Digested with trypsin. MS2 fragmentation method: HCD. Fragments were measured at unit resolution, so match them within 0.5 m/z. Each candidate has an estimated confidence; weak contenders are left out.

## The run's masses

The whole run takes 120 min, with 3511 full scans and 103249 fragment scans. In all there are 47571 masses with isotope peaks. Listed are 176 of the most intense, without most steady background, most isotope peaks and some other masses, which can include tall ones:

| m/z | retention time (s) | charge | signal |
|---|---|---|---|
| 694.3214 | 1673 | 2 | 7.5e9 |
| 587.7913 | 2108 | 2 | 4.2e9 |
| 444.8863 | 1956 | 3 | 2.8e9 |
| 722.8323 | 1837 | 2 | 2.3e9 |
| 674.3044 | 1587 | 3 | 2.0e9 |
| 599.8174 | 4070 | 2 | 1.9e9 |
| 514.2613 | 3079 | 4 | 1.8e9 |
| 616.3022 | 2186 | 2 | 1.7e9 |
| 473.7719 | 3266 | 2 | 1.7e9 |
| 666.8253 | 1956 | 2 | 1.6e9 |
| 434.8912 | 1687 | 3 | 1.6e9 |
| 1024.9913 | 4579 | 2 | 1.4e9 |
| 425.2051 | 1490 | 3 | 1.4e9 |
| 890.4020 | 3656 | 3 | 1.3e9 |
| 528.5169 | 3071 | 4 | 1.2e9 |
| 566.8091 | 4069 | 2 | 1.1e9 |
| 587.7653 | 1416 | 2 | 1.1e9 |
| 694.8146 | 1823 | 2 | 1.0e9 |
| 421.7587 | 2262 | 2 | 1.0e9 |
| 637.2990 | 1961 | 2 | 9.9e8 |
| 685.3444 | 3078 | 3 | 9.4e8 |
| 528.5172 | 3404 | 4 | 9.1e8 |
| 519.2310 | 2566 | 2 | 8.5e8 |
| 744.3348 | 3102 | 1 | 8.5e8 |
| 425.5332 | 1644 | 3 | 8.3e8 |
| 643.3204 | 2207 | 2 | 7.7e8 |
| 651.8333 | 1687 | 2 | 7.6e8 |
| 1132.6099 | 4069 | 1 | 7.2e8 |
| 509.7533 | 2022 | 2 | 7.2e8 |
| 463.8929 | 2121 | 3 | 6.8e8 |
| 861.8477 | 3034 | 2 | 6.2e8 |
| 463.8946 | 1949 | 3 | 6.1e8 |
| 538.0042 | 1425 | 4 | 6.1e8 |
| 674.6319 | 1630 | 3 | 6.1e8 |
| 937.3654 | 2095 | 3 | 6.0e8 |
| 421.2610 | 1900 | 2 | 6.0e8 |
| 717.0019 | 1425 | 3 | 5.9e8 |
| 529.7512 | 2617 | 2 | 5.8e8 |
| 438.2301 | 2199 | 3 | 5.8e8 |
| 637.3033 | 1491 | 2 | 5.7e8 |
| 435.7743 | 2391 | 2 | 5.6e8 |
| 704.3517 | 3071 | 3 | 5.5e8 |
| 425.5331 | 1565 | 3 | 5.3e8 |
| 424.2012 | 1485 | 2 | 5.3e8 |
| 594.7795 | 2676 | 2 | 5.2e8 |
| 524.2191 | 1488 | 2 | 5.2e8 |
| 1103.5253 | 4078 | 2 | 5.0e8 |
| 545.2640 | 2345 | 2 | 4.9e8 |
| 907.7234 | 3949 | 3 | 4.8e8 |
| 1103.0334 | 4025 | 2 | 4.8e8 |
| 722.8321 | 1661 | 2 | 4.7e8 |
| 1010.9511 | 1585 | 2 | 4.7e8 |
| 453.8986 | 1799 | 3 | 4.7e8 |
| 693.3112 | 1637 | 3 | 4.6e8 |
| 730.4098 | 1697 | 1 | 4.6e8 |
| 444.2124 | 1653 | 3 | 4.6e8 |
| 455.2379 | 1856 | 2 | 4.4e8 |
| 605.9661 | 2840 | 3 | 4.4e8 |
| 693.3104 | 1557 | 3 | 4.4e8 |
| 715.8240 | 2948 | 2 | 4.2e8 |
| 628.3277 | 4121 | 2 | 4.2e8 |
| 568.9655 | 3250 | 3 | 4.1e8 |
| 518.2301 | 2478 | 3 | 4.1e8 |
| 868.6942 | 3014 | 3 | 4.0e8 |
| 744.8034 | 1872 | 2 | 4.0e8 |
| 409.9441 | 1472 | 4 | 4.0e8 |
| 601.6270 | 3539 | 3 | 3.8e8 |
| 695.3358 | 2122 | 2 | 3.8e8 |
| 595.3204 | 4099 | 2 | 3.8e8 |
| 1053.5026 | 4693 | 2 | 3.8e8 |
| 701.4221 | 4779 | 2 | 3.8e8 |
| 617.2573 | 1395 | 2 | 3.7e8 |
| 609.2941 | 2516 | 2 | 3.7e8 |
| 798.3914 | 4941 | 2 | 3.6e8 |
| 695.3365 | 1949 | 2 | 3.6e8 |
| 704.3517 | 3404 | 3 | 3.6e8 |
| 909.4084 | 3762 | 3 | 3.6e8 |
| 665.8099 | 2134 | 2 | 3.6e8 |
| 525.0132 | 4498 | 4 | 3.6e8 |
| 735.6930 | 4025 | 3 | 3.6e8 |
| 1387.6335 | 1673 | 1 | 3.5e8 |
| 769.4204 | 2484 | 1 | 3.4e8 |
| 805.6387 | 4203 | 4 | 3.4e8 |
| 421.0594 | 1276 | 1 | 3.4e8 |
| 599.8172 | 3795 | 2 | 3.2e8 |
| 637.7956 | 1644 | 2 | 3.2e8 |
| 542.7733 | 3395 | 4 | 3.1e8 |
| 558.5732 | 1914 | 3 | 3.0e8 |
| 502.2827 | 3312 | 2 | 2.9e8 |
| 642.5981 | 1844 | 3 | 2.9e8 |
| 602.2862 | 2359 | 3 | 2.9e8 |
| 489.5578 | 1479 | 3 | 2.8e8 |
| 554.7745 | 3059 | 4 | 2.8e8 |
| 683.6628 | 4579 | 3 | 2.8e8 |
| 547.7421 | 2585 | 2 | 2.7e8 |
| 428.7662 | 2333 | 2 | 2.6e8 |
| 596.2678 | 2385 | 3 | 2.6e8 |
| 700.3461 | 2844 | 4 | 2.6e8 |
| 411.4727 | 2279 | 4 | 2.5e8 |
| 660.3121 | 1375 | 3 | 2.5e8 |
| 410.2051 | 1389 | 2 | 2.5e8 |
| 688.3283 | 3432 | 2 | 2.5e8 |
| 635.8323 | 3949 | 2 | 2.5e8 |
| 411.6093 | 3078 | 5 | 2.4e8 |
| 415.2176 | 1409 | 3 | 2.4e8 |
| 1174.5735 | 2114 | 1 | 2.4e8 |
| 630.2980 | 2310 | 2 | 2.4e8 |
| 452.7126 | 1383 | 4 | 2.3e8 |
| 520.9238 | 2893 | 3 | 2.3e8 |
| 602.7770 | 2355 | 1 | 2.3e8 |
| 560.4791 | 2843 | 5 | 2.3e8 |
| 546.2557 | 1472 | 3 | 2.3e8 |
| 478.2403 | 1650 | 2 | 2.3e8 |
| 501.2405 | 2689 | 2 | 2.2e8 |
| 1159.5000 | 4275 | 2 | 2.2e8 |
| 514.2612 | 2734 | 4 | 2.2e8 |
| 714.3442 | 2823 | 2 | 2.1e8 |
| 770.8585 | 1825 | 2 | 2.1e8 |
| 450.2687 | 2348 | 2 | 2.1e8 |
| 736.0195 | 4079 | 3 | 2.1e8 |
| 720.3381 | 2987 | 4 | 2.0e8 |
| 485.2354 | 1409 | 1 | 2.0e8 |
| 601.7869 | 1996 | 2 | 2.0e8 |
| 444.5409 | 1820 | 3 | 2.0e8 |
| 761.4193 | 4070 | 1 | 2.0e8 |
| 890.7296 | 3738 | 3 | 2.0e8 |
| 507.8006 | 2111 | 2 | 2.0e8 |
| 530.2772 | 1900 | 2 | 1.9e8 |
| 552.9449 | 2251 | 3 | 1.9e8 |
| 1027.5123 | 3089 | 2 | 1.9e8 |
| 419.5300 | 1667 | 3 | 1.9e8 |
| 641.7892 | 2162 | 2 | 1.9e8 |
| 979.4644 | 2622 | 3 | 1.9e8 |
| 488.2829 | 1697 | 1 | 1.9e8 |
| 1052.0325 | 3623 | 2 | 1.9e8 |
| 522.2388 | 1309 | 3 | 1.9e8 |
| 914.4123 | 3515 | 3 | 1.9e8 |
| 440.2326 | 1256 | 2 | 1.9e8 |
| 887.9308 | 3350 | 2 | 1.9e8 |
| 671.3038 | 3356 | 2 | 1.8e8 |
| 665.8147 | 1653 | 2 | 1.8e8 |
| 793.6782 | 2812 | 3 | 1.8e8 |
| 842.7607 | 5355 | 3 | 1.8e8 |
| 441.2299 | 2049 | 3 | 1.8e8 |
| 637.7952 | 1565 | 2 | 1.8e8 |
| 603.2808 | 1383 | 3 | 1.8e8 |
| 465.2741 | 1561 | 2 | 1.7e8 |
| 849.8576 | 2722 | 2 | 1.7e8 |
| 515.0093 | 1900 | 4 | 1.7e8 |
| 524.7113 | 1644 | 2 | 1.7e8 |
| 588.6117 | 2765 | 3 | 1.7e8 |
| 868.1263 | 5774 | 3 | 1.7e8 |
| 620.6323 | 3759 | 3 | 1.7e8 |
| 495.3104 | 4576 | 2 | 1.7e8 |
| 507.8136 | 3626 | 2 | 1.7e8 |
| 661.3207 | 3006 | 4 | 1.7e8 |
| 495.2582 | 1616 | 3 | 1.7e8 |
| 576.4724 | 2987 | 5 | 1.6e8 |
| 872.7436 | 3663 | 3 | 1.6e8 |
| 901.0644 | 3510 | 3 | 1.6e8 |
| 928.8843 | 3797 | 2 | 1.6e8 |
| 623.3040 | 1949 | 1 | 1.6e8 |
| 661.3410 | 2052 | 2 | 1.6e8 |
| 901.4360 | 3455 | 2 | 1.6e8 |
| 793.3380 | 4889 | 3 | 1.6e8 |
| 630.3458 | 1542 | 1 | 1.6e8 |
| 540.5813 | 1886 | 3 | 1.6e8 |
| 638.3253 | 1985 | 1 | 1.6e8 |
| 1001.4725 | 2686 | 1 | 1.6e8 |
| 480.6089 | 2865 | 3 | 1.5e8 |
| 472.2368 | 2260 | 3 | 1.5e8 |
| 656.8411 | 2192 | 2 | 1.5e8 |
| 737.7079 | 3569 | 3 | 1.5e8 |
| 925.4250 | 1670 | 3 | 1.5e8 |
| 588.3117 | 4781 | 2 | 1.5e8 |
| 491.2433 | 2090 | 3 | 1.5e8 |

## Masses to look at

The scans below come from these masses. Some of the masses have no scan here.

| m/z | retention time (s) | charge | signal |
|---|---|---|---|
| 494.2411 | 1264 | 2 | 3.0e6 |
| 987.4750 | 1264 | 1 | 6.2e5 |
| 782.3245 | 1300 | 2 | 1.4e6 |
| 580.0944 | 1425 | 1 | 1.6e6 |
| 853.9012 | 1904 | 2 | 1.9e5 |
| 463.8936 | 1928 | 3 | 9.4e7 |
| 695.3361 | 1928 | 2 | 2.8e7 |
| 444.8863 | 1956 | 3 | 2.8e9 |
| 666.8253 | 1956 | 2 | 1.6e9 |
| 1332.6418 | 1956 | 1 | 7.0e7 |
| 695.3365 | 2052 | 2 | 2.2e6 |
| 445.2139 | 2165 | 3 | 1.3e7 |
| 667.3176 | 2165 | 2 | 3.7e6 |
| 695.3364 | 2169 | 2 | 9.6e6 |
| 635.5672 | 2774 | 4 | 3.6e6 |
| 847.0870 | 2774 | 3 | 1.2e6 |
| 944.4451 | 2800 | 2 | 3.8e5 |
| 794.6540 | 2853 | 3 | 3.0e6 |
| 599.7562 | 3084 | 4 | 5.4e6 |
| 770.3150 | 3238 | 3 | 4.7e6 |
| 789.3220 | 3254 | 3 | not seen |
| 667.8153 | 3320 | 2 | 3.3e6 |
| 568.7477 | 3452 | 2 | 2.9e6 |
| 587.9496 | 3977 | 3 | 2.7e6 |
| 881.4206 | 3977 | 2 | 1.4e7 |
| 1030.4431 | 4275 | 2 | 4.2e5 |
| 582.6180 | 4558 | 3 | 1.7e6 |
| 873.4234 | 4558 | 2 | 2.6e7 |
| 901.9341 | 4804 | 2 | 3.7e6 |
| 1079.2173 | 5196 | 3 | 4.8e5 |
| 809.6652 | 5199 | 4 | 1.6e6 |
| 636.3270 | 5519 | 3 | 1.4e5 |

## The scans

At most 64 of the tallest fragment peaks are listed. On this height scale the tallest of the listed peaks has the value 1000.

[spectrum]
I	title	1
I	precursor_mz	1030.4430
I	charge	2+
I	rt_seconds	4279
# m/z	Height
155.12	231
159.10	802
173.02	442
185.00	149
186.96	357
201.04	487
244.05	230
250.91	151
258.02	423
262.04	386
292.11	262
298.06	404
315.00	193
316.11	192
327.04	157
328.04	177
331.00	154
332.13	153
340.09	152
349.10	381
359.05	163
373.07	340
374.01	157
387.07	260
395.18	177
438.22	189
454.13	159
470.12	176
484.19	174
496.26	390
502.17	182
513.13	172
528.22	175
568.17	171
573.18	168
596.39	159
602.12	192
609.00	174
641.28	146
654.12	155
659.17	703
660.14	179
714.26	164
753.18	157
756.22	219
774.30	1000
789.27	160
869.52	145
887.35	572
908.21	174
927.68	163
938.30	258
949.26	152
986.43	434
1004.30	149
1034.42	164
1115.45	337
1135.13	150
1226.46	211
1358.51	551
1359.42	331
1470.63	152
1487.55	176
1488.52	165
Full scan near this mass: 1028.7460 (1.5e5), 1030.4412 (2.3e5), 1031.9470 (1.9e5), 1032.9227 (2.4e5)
Annotation:
262.04	y2
349.10	y3
496.26	y4
659.17	y5
774.30	y6
887.35	y7
986.43	y8
1115.45	y9
1358.51	y11
1487.55	y12
201.04	b2
258.02	b3
387.07	b4
573.18	b5
244.05	y2-H2O
331.00	y3-H2O
641.28	y5-H2O
756.22	y6-H2O
1226.46	y10-NH3
173.02	a2
359.05	a4
789.27	a7
159.10	W immonium
660.14	y5 M+1
1359.42	y11 M+1
1488.52	y12 M+1
First choice: AEGEWEDQEVLDYFSDK, 0.99

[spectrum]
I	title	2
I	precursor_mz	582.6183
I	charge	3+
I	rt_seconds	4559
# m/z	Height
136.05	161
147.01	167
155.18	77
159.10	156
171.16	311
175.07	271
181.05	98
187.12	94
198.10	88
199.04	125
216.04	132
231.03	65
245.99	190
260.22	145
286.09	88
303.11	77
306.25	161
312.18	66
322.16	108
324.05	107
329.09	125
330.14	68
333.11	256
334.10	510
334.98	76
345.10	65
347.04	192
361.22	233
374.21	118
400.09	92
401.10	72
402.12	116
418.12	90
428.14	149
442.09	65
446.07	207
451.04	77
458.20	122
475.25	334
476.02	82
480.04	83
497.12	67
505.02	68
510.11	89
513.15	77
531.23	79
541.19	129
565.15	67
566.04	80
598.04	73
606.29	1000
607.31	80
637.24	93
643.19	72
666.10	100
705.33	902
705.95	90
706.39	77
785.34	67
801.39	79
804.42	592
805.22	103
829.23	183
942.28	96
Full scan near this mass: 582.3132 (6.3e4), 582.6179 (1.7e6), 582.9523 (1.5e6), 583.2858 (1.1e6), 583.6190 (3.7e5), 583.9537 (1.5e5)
Annotation:
147.01	y1
260.22	y2
361.22	y3
181.05	y3 2+
475.25	y4
606.29	y5
705.33	y6
804.42	y7
334.10	b2
497.12	b3
829.23	b6
942.28	b7
458.20	y4-NH3
136.05	Y immonium
159.10	W immonium
607.31	y5 M+1
First choice: FWYC(+57.02)DGIVVMNTLK, 0.99

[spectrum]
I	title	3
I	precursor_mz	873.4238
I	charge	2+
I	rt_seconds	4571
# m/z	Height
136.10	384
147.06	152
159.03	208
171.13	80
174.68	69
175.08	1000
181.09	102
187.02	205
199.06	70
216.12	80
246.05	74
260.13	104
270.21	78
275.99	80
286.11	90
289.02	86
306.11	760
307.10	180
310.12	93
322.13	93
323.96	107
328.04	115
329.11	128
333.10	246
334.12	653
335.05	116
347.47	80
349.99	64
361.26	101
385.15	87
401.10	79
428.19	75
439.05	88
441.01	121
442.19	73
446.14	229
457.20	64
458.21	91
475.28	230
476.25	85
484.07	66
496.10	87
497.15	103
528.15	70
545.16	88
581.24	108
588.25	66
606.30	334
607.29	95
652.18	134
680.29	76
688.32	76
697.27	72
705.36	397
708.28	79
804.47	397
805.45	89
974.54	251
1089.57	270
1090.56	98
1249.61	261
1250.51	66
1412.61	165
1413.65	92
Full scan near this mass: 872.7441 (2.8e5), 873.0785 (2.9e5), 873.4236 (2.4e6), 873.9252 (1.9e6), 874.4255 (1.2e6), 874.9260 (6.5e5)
Same neutral mass as scan 2, at another charge and at about the same time. The peaks in common include scan 2's b3, y1, y2, y3, y4, y5, y6 and y7.
Annotation:
147.06	y1
260.13	y2
361.26	y3
475.28	y4
606.30	y5
705.36	y6
804.47	y7
974.54	y9
1089.57	y10
1249.61	y11
1412.61	y12
334.12	b2
497.15	b3
457.20	y4-H2O
458.21	y4-NH3
588.25	y5-H2O
688.32	y6-NH3
306.11	a2
136.10	Y immonium
159.03	W immonium
476.25	y4 M+1
607.29	y5 M+1
805.45	y7 M+1
1090.56	y10 M+1
1250.51	y11 M+1
1413.65	y12 M+1
First choice: FWYC(+57.02)DGIVVMNTLK, 0.99

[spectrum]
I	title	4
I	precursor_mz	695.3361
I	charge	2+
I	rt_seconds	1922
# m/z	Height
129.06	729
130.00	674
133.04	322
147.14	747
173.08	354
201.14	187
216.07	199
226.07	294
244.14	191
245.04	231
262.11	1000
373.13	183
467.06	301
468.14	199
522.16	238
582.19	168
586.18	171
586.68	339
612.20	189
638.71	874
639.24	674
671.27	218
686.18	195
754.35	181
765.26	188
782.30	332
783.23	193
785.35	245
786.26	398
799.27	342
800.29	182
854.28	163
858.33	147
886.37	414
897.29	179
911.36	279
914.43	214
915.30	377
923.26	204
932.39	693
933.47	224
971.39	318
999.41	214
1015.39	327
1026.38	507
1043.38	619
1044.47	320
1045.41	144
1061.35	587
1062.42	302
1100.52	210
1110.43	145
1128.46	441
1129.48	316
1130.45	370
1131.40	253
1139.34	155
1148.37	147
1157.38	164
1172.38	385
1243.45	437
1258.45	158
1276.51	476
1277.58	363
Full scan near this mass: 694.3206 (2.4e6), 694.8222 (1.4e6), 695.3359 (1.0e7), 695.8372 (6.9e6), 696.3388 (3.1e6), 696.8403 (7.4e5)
Annotation:
147.14	y1
262.11	y2
785.35	y6
932.39	y7
1061.35	y8
1276.51	y10
638.71	y10 2+
201.14	b2
799.27	b6
886.37	b7
999.41	b8
1128.46	b9
1243.45	b10
129.06	y1-H2O
244.14	y2-H2O
245.04	y2-NH3
373.13	y3-H2O
914.43	y7-H2O
522.16	y8-H2O 2+
586.18	y9-H2O 2+
1258.45	y10-H2O
782.30	b6-NH3
1110.43	b9-H2O
173.08	a2
858.33	a7
686.18	precursor-H2O 2+
783.23	b6-NH3 M+1
800.29	b6 M+1
933.47	y7 M+1
1062.42	y8 M+1
1129.48	b9 M+1
1277.58	y10 M+1
First choice: LSQEFH(+57.02)SLEDK, 0.90

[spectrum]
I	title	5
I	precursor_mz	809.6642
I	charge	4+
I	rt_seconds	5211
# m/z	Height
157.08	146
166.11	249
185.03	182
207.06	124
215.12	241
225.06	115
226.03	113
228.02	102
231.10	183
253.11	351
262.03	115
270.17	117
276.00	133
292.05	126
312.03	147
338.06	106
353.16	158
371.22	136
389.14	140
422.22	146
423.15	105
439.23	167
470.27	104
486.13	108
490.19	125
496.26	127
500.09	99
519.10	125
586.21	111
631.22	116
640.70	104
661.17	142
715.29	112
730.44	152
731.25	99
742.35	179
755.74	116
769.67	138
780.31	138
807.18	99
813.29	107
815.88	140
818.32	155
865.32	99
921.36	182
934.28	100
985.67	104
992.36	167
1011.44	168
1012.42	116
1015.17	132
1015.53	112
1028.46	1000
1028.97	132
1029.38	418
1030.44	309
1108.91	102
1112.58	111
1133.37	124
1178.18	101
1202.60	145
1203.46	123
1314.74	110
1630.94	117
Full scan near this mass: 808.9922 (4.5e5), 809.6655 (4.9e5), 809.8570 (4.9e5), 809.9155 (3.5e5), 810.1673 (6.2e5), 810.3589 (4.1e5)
Annotation:
312.03	y2
818.32	y6
1028.46	y8
742.35	y12 2+
1630.94	y13
815.88	y13 2+
865.32	y14 2+
371.22	b3
631.22	b5
730.44	b6
225.06	b2-H2O
353.16	b3-H2O
215.12	a2
490.19	a4
157.08	y1-H2O or y2 2+
1011.44	y8-NH3 or y16 2+
First choice: ELQFLVLENEYQVFVNNKPIC(+57.02)QFAHR, 0.90

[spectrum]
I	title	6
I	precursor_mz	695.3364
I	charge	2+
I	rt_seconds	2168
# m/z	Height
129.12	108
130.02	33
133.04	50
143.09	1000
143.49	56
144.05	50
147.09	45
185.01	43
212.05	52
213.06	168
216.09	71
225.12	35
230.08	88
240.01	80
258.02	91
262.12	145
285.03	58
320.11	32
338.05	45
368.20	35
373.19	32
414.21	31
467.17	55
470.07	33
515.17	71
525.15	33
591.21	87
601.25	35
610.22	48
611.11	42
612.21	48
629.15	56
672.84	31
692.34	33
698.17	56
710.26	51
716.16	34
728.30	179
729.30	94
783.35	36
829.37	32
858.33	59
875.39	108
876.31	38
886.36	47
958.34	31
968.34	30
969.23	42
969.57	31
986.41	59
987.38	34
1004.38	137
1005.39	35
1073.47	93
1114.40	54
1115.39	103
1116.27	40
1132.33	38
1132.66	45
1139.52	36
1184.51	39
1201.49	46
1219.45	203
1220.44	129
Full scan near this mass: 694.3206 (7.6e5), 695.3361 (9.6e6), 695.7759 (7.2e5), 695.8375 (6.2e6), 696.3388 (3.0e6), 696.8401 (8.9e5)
Same precursor as scan 4, but 4 min later. A modification may sit on another residue here, which would move the fragments between the two sites. Recurring here: scan 4's b7, y1 and y2.
Annotation:
147.09	y1
262.12	y2
591.21	y5
728.30	y6
875.39	y7
1004.38	y8
1219.45	y10
610.22	y10 2+
258.02	b2
515.17	b4
886.36	b7
129.12	y1-H2O
373.19	y3-H2O
710.26	y6-H2O
986.41	y8-H2O
1114.40	y9-H2O
1115.39	y9-NH3
1201.49	y10-H2O
240.01	b2-H2O
368.20	b3-H2O
143.09	a1
230.08	a2
729.30	y6 M+1
876.31	y7 M+1
1005.39	y8 M+1
1116.27	y9-NH3 M+1
1220.44	y10 M+1
First choice: (+57.02)-LSQEFHSLEDK, 0.90

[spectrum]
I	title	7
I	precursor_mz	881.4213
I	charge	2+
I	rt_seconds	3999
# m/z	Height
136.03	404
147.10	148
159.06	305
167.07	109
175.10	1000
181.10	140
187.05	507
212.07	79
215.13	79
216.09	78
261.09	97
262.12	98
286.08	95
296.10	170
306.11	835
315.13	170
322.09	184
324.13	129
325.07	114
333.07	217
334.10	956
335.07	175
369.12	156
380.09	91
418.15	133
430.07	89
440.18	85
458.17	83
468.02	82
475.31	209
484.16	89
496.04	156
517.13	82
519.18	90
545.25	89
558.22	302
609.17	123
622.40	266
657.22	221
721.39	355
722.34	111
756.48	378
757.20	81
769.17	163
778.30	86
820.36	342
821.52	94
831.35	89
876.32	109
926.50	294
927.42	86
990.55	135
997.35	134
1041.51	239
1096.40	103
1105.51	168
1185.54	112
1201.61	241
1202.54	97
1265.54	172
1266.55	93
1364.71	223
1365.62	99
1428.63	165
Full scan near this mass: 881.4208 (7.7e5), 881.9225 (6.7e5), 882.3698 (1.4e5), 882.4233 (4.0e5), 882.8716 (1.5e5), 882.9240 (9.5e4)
Compared with scan 2, this peptide measures about 15.99 Da heavier. Shared peaks include scan 2's b2, y1 and y4. Moved by the same mass: that scan's y5 to 622.40, y6 to 721.39, y7 to 820.36.
Annotation:
147.10	y1
475.31	y4
622.40	y5
721.39	y6
820.36	y7
990.55	y9
496.04	y9 2+
1105.51	y10
1265.54	y11
1428.63	y12
334.10	b2
657.22	b4
1041.51	b8
306.11	a2
458.17	y4-NH3 or y8-H2O 2+
136.03	Y immonium
159.06	W immonium
722.34	y6 M+1
821.52	y7 M+1
1266.55	y11 M+1
First choice: FWYC(+57.02)DGIVVM(+15.99)NTLK, 0.99

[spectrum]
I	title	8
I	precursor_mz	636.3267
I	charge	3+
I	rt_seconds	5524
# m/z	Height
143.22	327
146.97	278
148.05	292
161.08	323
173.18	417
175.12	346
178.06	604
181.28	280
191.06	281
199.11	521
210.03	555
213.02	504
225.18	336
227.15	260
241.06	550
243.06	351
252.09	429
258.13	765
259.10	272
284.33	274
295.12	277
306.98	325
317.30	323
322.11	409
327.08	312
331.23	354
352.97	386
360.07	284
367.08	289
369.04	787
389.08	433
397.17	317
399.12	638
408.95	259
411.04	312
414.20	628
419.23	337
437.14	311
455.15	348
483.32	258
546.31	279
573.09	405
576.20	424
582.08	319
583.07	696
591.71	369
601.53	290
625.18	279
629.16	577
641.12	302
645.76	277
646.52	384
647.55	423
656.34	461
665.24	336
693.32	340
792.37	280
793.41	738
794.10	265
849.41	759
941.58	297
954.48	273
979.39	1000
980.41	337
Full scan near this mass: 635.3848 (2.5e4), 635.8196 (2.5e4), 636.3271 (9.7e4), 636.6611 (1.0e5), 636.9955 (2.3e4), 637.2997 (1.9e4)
Annotation:
146.97	y1
389.08	y3
646.52	y6
793.41	y7
455.15	y8 2+
979.39	y9
629.16	b5
980.41	y9 M+1
First choice: EEQLETVVADFSGLLEK, 0.99

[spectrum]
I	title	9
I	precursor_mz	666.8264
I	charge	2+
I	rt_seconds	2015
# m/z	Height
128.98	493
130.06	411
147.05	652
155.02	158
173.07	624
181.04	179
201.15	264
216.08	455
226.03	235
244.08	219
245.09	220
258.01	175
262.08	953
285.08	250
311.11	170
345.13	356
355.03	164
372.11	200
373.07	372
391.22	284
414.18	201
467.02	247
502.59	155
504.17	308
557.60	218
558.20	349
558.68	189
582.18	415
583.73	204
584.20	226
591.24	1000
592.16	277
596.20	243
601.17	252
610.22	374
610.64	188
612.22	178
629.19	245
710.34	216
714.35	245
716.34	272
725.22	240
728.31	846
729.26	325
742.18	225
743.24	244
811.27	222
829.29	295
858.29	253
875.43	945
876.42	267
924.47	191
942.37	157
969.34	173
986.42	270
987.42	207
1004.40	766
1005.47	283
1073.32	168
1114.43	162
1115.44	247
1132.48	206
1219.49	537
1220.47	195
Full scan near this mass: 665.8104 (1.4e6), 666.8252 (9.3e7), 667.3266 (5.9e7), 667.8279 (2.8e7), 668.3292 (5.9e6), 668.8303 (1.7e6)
Against scan 4, this peptide measures about 57.02 Da lighter. Recurring here: that scan's b2, y1 and y2. Moved by the same mass: scan 4's b6 to 742.18, b7 to 829.29, b8 to 942.37, y6 to 728.31, y7 to 875.43.
Annotation:
147.05	y1
262.08	y2
391.22	y3
504.17	y4
591.24	y5
728.31	y6
875.43	y7
1004.40	y8
502.59	y8 2+
1132.48	y9
1219.49	y10
610.22	y10 2+
201.15	b2
742.18	b6
829.29	b7
942.37	b8
128.98	y1-H2O
244.08	y2-H2O
245.09	y2-NH3
710.34	y6-H2O
986.42	y8-H2O
1114.43	y9-H2O
1115.44	y9-NH3
311.11	b3-H2O
725.22	b6-NH3
811.27	b7-H2O
924.47	b8-H2O
173.07	a2
592.16	y5 M+1
729.26	y6 M+1
876.42	y7 M+1
1005.47	y8 M+1
1220.47	y10 M+1
First choice: LSQEFHSLEDK, 0.99

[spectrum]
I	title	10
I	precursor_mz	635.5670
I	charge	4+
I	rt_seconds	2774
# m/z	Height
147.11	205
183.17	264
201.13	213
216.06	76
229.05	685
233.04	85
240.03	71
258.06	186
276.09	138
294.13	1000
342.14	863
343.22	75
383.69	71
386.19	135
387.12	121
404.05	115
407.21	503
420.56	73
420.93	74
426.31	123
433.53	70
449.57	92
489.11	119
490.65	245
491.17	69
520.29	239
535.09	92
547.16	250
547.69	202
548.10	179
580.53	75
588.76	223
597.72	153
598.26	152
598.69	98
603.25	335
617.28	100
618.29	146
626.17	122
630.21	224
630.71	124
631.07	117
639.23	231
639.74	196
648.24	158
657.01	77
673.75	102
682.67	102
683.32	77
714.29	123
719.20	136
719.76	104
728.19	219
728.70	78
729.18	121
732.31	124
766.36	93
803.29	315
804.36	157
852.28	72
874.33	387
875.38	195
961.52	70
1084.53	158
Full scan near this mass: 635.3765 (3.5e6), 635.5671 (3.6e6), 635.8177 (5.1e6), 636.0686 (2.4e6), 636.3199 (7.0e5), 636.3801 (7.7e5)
Annotation:
147.11	y1
276.09	y2
404.05	y3
603.25	y5
732.31	y6
803.29	y7
874.33	y8
1084.53	y10
673.75	y12 2+
216.06	b2
386.19	b4
229.05	b5 2+
766.36	b8
383.69	b8 2+
490.65	b10 2+
547.16	b11 2+
597.72	b12 2+
648.24	b13 2+
728.19	b14 2+
714.29	y6-H2O
588.76	b12-H2O 2+
258.06	y2-H2O or b6 2+
804.36	y7 M+1
875.38	y8 M+1
First choice: KSAVAGDHVDLTTC(+57.02)PLAAEAQQEK, 0.99

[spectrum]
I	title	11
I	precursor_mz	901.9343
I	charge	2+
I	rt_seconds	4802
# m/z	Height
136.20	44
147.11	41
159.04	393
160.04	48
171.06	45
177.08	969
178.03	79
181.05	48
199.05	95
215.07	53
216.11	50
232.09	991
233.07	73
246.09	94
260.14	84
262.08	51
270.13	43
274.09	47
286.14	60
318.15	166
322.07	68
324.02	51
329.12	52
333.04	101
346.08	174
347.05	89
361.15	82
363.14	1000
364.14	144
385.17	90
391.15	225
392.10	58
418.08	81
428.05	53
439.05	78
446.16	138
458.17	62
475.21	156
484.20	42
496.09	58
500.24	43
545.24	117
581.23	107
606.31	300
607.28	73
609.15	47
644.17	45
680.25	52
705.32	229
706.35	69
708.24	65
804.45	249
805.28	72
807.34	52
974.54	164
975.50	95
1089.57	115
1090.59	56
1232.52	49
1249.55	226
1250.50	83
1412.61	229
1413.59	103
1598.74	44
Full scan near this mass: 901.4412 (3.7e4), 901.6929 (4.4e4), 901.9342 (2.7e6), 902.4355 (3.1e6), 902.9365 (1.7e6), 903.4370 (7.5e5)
Against scan 2, the neutral mass is about 57.02 Da heavier. The peaks in common include scan 2's y1, y2, y3, y4, y5, y6 and y7. Moved by the same mass: scan 2's b2 to 391.15.
Annotation:
147.11	y1
260.14	y2
361.15	y3
475.21	y4
606.31	y5
705.32	y6
804.45	y7
974.54	y9
1089.57	y10
545.24	y10 2+
1249.55	y11
1412.61	y12
1598.74	y13
391.15	b2
458.17	y4-NH3
1232.52	y11-NH3
177.08	a1
363.14	a2
159.04	W immonium
392.10	b2 M+1
607.28	y5 M+1
706.35	y6 M+1
805.28	y7 M+1
975.50	y9 M+1
1090.59	y10 M+1
1250.50	y11 M+1
1413.59	y12 M+1
First choice: (+57.02)-FWYC(+57.02)DGIVVMNTLK, 0.85

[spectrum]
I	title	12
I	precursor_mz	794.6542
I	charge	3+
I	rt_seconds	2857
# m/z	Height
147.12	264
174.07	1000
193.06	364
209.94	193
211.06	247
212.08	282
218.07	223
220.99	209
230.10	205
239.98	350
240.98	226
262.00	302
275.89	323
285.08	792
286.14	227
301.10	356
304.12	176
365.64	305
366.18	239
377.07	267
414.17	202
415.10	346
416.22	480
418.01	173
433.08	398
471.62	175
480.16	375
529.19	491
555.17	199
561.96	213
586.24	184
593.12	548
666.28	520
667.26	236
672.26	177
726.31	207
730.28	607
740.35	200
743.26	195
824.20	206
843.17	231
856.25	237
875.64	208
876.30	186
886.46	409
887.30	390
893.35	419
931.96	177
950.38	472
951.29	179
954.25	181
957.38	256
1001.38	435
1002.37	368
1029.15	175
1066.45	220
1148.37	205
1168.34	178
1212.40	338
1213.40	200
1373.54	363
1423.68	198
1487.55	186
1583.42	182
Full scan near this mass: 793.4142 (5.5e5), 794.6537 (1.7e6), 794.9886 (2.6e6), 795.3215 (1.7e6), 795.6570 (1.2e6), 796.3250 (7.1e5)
Annotation:
147.12	y1
218.07	y2
480.16	y4
593.12	y5
730.28	y6
365.64	y6 2+
893.35	y7
950.38	y8
1212.40	y10
1487.55	y12
824.20	y13 2+
285.08	b2
414.17	b3
876.30	y7-NH3
886.46	b14-H2O 2+
951.29	y8 M+1
1213.40	y10 M+1
First choice: (+57.02)-VQEGYTC(+57.02)DC(+57.02)FDGYHLDM(+15.99)AK, 0.75

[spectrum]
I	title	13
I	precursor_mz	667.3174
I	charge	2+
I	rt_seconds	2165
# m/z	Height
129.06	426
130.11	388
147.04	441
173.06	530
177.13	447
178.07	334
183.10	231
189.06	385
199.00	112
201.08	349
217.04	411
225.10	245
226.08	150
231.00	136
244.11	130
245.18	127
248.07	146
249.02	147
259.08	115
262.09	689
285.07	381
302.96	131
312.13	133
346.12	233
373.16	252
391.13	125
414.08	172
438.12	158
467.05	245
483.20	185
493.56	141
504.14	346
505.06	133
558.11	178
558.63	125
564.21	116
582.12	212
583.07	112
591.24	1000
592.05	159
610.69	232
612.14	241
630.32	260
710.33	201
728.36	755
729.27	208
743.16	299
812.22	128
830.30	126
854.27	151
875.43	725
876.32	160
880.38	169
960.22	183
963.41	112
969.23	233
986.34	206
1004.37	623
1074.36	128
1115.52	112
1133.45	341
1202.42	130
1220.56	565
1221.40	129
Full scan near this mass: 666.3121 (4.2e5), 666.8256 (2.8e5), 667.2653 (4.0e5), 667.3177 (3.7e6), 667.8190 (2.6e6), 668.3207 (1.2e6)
Compared with scan 9, this peptide measures about 0.98 Da heavier. Shared peaks include that scan's y2, y3, y4, y5, y6, y7, y8 and y10 2+.
Annotation:
147.04	y1
262.09	y2
391.13	y3
504.14	y4
591.24	y5
728.36	y6
875.43	y7
438.12	y7 2+
1004.37	y8
1133.45	y9
1220.56	y10
610.69	y10 2+
201.08	b2
743.16	b6
830.30	b7
129.06	y1-H2O
244.11	y2-H2O
373.16	y3-H2O
710.33	y6-H2O
986.34	y8-H2O
1115.52	y9-H2O
1202.42	y10-H2O
183.10	b2-H2O
312.13	b3-H2O
812.22	b7-H2O
173.06	a2
505.06	y4 M+1
592.05	y5 M+1
729.27	y6 M+1
876.32	y7 M+1
1221.40	y10 M+1
First choice: LSQ(+0.98)EFHSLEDK, 0.99

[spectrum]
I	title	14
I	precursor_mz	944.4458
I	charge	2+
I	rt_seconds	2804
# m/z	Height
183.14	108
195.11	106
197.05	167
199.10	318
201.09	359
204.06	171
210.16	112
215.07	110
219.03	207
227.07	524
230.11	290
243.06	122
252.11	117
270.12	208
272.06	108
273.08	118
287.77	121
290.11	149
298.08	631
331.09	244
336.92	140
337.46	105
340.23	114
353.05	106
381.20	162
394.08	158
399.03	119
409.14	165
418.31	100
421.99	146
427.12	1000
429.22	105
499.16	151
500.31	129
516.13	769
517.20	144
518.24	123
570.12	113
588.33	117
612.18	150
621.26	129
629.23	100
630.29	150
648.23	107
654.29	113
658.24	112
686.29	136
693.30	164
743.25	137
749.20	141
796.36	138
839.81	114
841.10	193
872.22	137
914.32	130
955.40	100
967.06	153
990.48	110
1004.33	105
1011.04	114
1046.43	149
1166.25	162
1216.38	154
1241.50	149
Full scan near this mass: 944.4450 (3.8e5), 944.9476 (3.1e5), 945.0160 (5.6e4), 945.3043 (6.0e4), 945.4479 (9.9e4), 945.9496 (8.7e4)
Annotation:
219.03	y2
290.11	y3
516.13	y5
629.23	y6
955.40	y10
230.11	b2
331.09	b3
517.20	b5
588.33	b6
990.48	b10
272.06	y3-H2O
499.16	b5-H2O
658.24	b7-NH3
1241.50	b13-H2O
First choice: TQTSVASEEGPATLPEAEA, 0.99

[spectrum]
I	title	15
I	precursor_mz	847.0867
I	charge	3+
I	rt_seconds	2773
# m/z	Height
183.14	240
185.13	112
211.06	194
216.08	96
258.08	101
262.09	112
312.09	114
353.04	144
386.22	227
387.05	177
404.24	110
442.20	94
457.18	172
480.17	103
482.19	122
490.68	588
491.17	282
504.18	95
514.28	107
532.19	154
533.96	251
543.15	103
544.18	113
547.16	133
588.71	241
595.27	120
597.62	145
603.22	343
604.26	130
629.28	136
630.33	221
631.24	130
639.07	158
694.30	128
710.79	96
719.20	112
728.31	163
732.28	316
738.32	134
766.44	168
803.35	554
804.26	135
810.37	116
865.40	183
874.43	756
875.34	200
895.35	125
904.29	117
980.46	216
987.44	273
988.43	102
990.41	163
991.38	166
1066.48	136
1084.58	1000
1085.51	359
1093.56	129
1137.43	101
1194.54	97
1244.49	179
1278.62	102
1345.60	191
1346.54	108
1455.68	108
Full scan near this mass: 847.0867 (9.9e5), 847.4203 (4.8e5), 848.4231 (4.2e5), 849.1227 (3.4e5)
The same neutral mass as scan 10, in a different charge state and at about the same time. The peaks in common include scan 10's b11 2+, b14 2+, y3, y5, y6, y7, y8 and y10.
Annotation:
404.24	y3
532.19	y4
603.22	y5
732.28	y6
803.35	y7
874.43	y8
987.44	y9
1084.58	y10
1244.49	y11
1345.60	y12
216.08	b2
386.22	b4
457.18	b5
514.28	b6
629.28	b7
766.44	b8
865.40	b9
980.46	b10
490.68	b10 2+
1093.56	b11
547.16	b11 2+
1194.54	b12
1455.68	b14
728.31	b14 2+
904.29	b18 2+
1066.48	y10-H2O
1278.62	b13-NH3
738.32	a8
258.08	y2-H2O or b6 2+
604.26	y5 M+1
804.26	y7 M+1
875.34	y8 M+1
988.43	y9 M+1
1085.51	y10 M+1
1346.54	y12 M+1
First choice: KSAVAGDHVDLTTC(+57.02)PLAAEAQQEK, 0.99

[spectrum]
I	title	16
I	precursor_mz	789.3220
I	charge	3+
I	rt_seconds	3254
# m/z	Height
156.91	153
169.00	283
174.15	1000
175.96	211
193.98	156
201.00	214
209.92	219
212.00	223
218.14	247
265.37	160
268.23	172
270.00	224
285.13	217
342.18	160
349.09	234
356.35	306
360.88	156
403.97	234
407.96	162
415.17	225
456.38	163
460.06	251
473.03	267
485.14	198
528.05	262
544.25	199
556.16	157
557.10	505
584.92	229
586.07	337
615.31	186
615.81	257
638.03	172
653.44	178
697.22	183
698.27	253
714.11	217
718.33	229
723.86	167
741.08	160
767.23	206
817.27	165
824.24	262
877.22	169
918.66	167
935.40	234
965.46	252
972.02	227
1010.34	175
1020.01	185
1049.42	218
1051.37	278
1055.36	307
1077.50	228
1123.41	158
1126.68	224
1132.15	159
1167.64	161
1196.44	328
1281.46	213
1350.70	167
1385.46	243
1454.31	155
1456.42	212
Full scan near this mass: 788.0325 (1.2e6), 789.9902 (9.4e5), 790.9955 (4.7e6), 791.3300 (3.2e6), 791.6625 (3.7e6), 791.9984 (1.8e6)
Annotation:
218.14	y2
349.09	y3
714.11	y6
1049.42	y9
1196.44	y10
156.91	b1
285.13	b2
1010.34	b8
586.07	b9 2+
201.00	y2-NH3
697.22	y6-NH3
877.22	y7 or b7-H2O
First choice: (+57.02)-VQEGYTC(+57.02)DC(+57.02)FDGYHLDMAK, 0.85

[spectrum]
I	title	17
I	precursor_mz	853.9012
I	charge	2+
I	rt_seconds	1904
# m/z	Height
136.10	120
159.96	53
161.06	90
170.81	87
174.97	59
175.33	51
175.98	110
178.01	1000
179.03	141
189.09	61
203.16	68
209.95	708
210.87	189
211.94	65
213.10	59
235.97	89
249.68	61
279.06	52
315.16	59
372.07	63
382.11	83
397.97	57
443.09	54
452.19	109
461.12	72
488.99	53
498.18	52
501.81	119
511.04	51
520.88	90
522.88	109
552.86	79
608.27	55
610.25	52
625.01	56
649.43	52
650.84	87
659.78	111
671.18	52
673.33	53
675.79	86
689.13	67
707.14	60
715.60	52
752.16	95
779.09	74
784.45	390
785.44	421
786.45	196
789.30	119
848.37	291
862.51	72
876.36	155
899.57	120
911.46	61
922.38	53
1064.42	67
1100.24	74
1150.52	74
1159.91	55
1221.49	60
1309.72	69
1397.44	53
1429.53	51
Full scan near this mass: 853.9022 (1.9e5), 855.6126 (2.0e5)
Annotation: none
First choice: unknown

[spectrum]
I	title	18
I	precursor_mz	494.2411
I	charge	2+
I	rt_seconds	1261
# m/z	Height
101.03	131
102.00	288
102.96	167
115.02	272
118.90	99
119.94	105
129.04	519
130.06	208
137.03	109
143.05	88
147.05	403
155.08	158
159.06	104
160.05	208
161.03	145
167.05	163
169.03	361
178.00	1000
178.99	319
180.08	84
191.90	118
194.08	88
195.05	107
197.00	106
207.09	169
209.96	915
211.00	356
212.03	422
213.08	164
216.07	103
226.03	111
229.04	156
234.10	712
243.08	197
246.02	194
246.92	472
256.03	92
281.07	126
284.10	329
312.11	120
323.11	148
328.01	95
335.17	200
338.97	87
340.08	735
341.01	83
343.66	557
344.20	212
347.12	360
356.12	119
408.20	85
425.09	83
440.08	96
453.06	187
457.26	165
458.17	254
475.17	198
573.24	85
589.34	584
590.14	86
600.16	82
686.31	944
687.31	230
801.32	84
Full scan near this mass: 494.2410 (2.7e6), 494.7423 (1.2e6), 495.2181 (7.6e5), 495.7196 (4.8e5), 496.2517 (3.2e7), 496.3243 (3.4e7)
Annotation:
147.05	y1
234.10	y2
347.12	y3
475.17	y4
589.34	y5
686.31	y6
343.66	y6 2+
801.32	y7
129.04	y1-H2O
216.07	y2-H2O
457.26	y4-H2O
458.17	y4-NH3
169.03	b2-H2O
284.10	b3-H2O
102.00	a1
159.06	a2
687.31	y6 M+1
First choice: EGDPNQLSK, 0.99

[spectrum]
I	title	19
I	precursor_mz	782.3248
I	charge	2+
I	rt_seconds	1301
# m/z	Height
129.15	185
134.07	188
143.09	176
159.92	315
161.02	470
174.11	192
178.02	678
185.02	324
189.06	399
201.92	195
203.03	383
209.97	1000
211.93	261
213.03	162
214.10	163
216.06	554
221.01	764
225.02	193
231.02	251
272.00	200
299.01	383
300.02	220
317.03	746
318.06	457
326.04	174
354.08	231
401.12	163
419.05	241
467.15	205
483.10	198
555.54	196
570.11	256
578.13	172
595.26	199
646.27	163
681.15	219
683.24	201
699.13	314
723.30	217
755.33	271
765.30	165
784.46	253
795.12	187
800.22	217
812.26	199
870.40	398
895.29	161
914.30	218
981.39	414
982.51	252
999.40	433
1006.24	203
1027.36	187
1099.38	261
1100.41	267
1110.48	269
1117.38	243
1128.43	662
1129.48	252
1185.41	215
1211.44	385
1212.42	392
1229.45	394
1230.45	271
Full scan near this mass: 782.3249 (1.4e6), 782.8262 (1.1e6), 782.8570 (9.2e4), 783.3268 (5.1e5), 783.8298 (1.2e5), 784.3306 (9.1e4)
Annotation:
134.07	y1
221.01	y2
189.06	b2
317.03	b3
646.27	b6
870.40	b8
999.40	b9
1128.43	b10
1229.45	b11
203.03	y2-H2O
419.05	y4-NH3
1117.38	y10-NH3
299.01	b3-H2O
765.30	b7-H2O
981.39	b9-H2O
1110.48	b10-H2O
1211.44	b11-H2O
1212.42	b11-NH3
161.02	a2
755.33	a7
1100.41	a10
982.51	b9-H2O M+1
1129.48	b10 M+1
First choice: TSQLTDHSEETNSD, 0.99

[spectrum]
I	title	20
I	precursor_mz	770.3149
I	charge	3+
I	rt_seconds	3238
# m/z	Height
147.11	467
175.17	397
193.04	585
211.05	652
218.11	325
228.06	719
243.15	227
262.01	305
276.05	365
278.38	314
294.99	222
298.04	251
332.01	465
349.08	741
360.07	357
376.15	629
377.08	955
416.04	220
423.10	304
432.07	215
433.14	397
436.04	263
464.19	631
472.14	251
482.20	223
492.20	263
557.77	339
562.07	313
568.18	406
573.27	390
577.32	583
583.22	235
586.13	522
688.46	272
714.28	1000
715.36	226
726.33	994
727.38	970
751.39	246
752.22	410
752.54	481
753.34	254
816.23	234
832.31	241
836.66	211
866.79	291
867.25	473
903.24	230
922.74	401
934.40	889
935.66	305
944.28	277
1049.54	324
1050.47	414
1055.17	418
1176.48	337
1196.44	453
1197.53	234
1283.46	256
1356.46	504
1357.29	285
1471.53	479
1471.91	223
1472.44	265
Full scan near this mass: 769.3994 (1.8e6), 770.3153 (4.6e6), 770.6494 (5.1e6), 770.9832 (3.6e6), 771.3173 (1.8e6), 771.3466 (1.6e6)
Relative to scan 16, this peptide measures about 57.02 Da lighter. The peaks in common include that scan's y2, y3, y6, y9 and y10. Shifted by that mass: that scan's b2 to 228.06.
Annotation:
147.11	y1
218.11	y2
349.08	y3
175.17	y3 2+
464.19	y4
577.32	y5
714.28	y6
934.40	y8
1049.54	y9
1196.44	y10
1356.46	y11
1471.53	y12
816.23	y13 2+
228.06	b2
688.46	b11 2+
211.05	b2-NH3
866.79	y14 2+ or b14 2+
715.36	y6 M+1
1197.53	y10 M+1
1357.29	y11 M+1
First choice: VQEGYTC(+57.02)DC(+57.02)FDGYHLDMAK, 0.99

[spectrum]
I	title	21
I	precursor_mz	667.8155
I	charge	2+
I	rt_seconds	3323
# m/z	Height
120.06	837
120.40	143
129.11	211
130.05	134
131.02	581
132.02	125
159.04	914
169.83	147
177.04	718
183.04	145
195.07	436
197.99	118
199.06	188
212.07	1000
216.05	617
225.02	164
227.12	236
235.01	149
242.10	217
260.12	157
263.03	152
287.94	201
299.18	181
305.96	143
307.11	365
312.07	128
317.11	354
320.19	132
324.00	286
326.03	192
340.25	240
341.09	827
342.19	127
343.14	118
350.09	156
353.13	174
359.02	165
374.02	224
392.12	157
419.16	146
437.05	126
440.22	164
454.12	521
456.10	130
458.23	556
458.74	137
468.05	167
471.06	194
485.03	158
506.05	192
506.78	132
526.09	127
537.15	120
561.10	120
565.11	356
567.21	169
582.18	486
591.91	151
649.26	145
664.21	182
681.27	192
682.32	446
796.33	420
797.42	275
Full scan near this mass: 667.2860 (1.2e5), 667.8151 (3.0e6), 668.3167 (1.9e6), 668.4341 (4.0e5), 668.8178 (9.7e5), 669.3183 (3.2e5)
Annotation:
177.04	y2
392.12	y5
212.07	b2
341.09	b3
454.12	b4
582.18	b5
681.27	b6
796.33	b7
195.07	b2-NH3
324.00	b3-NH3
120.06	F immonium
797.42	b7 M+1
First choice: NPELQVDFGTGTG, 0.99

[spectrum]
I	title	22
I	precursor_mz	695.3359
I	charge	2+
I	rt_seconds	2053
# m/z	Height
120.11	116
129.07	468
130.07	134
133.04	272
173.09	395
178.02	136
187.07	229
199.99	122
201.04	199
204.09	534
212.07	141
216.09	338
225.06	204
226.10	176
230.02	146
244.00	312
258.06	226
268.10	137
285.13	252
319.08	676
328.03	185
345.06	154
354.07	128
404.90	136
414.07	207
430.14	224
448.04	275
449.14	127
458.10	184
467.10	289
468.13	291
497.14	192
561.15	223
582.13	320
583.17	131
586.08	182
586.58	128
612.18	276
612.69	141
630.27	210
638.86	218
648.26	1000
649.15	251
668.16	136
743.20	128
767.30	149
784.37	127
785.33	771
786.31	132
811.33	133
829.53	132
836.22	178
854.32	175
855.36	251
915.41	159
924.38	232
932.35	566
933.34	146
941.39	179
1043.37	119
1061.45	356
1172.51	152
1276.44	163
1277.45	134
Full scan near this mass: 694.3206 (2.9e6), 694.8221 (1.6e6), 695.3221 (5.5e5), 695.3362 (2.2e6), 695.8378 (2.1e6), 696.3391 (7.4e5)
Same precursor as scan 4, but 2 min later. A modification may sit on another residue here, which would move the fragments between the two sites. Recurring here: scan 4's b2, y6, y7, y8, y10 and y10 2+.
Annotation:
319.08	y2
448.04	y3
561.15	y4
648.26	y5
785.33	y6
932.35	y7
1061.45	y8
1276.44	y10
638.86	y10 2+
201.04	b2
458.10	b4
129.07	y1-H2O
630.27	y5-H2O
767.30	y6-H2O
811.33	b7-H2O
924.38	b8-H2O
173.09	a2
430.14	a4 or y3-H2O
120.11	F immonium
649.15	y5 M+1
786.31	y6 M+1
933.34	y7 M+1
1277.45	y10 M+1
First choice: LSQEFHSLED(+57.02)K, 0.55 or LSQEFHSLEDK(+57.02), 0.10 or LSQEFHSLE(+57.02)DK, 0.10
Positional isomers that this scan does not fully resolve.

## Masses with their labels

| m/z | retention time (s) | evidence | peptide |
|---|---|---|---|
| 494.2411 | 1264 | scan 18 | EGDPNQLSK |
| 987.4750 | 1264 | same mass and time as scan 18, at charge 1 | EGDPNQLSK |
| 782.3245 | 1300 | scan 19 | TSQLTDHSEETNSD |
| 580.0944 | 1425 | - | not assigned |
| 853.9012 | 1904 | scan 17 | not assigned |
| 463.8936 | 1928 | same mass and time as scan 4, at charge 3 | LSQEFH(+57.02)SLEDK |
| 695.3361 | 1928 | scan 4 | LSQEFH(+57.02)SLEDK |
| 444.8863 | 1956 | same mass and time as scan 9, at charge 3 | LSQEFHSLEDK |
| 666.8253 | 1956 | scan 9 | LSQEFHSLEDK |
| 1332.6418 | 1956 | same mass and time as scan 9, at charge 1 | LSQEFHSLEDK |
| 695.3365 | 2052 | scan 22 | LSQEFHSLED(+57.02)K (uncertain) |
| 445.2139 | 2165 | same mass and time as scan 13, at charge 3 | LSQ(+0.98)EFHSLEDK |
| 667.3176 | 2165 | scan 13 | LSQ(+0.98)EFHSLEDK |
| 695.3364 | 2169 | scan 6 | (+57.02)-LSQEFHSLEDK |
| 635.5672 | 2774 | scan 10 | KSAVAGDHVDLTTC(+57.02)PLAAEAQQEK |
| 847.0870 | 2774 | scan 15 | KSAVAGDHVDLTTC(+57.02)PLAAEAQQEK |
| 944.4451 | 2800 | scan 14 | TQTSVASEEGPATLPEAEA |
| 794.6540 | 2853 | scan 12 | (+57.02)-VQEGYTC(+57.02)DC(+57.02)FDGYHLDM(+15.99)AK (uncertain) |
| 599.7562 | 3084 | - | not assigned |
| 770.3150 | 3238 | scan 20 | VQEGYTC(+57.02)DC(+57.02)FDGYHLDMAK |
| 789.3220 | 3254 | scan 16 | (+57.02)-VQEGYTC(+57.02)DC(+57.02)FDGYHLDMAK |
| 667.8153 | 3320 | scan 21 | NPELQVDFGTGTG |
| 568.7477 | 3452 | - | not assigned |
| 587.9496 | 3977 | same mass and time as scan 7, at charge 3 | FWYC(+57.02)DGIVVM(+15.99)NTLK |
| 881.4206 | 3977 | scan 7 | FWYC(+57.02)DGIVVM(+15.99)NTLK |
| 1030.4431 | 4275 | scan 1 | AEGEWEDQEVLDYFSDK |
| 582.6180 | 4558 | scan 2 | FWYC(+57.02)DGIVVMNTLK |
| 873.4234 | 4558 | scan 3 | FWYC(+57.02)DGIVVMNTLK |
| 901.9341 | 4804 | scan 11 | (+57.02)-FWYC(+57.02)DGIVVMNTLK |
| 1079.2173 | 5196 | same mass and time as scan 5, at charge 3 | ELQFLVLENEYQVFVNNKPIC(+57.02)QFAHR |
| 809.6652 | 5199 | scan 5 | ELQFLVLENEYQVFVNNKPIC(+57.02)QFAHR |
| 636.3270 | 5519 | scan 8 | EEQLETVVADFSGLLEK |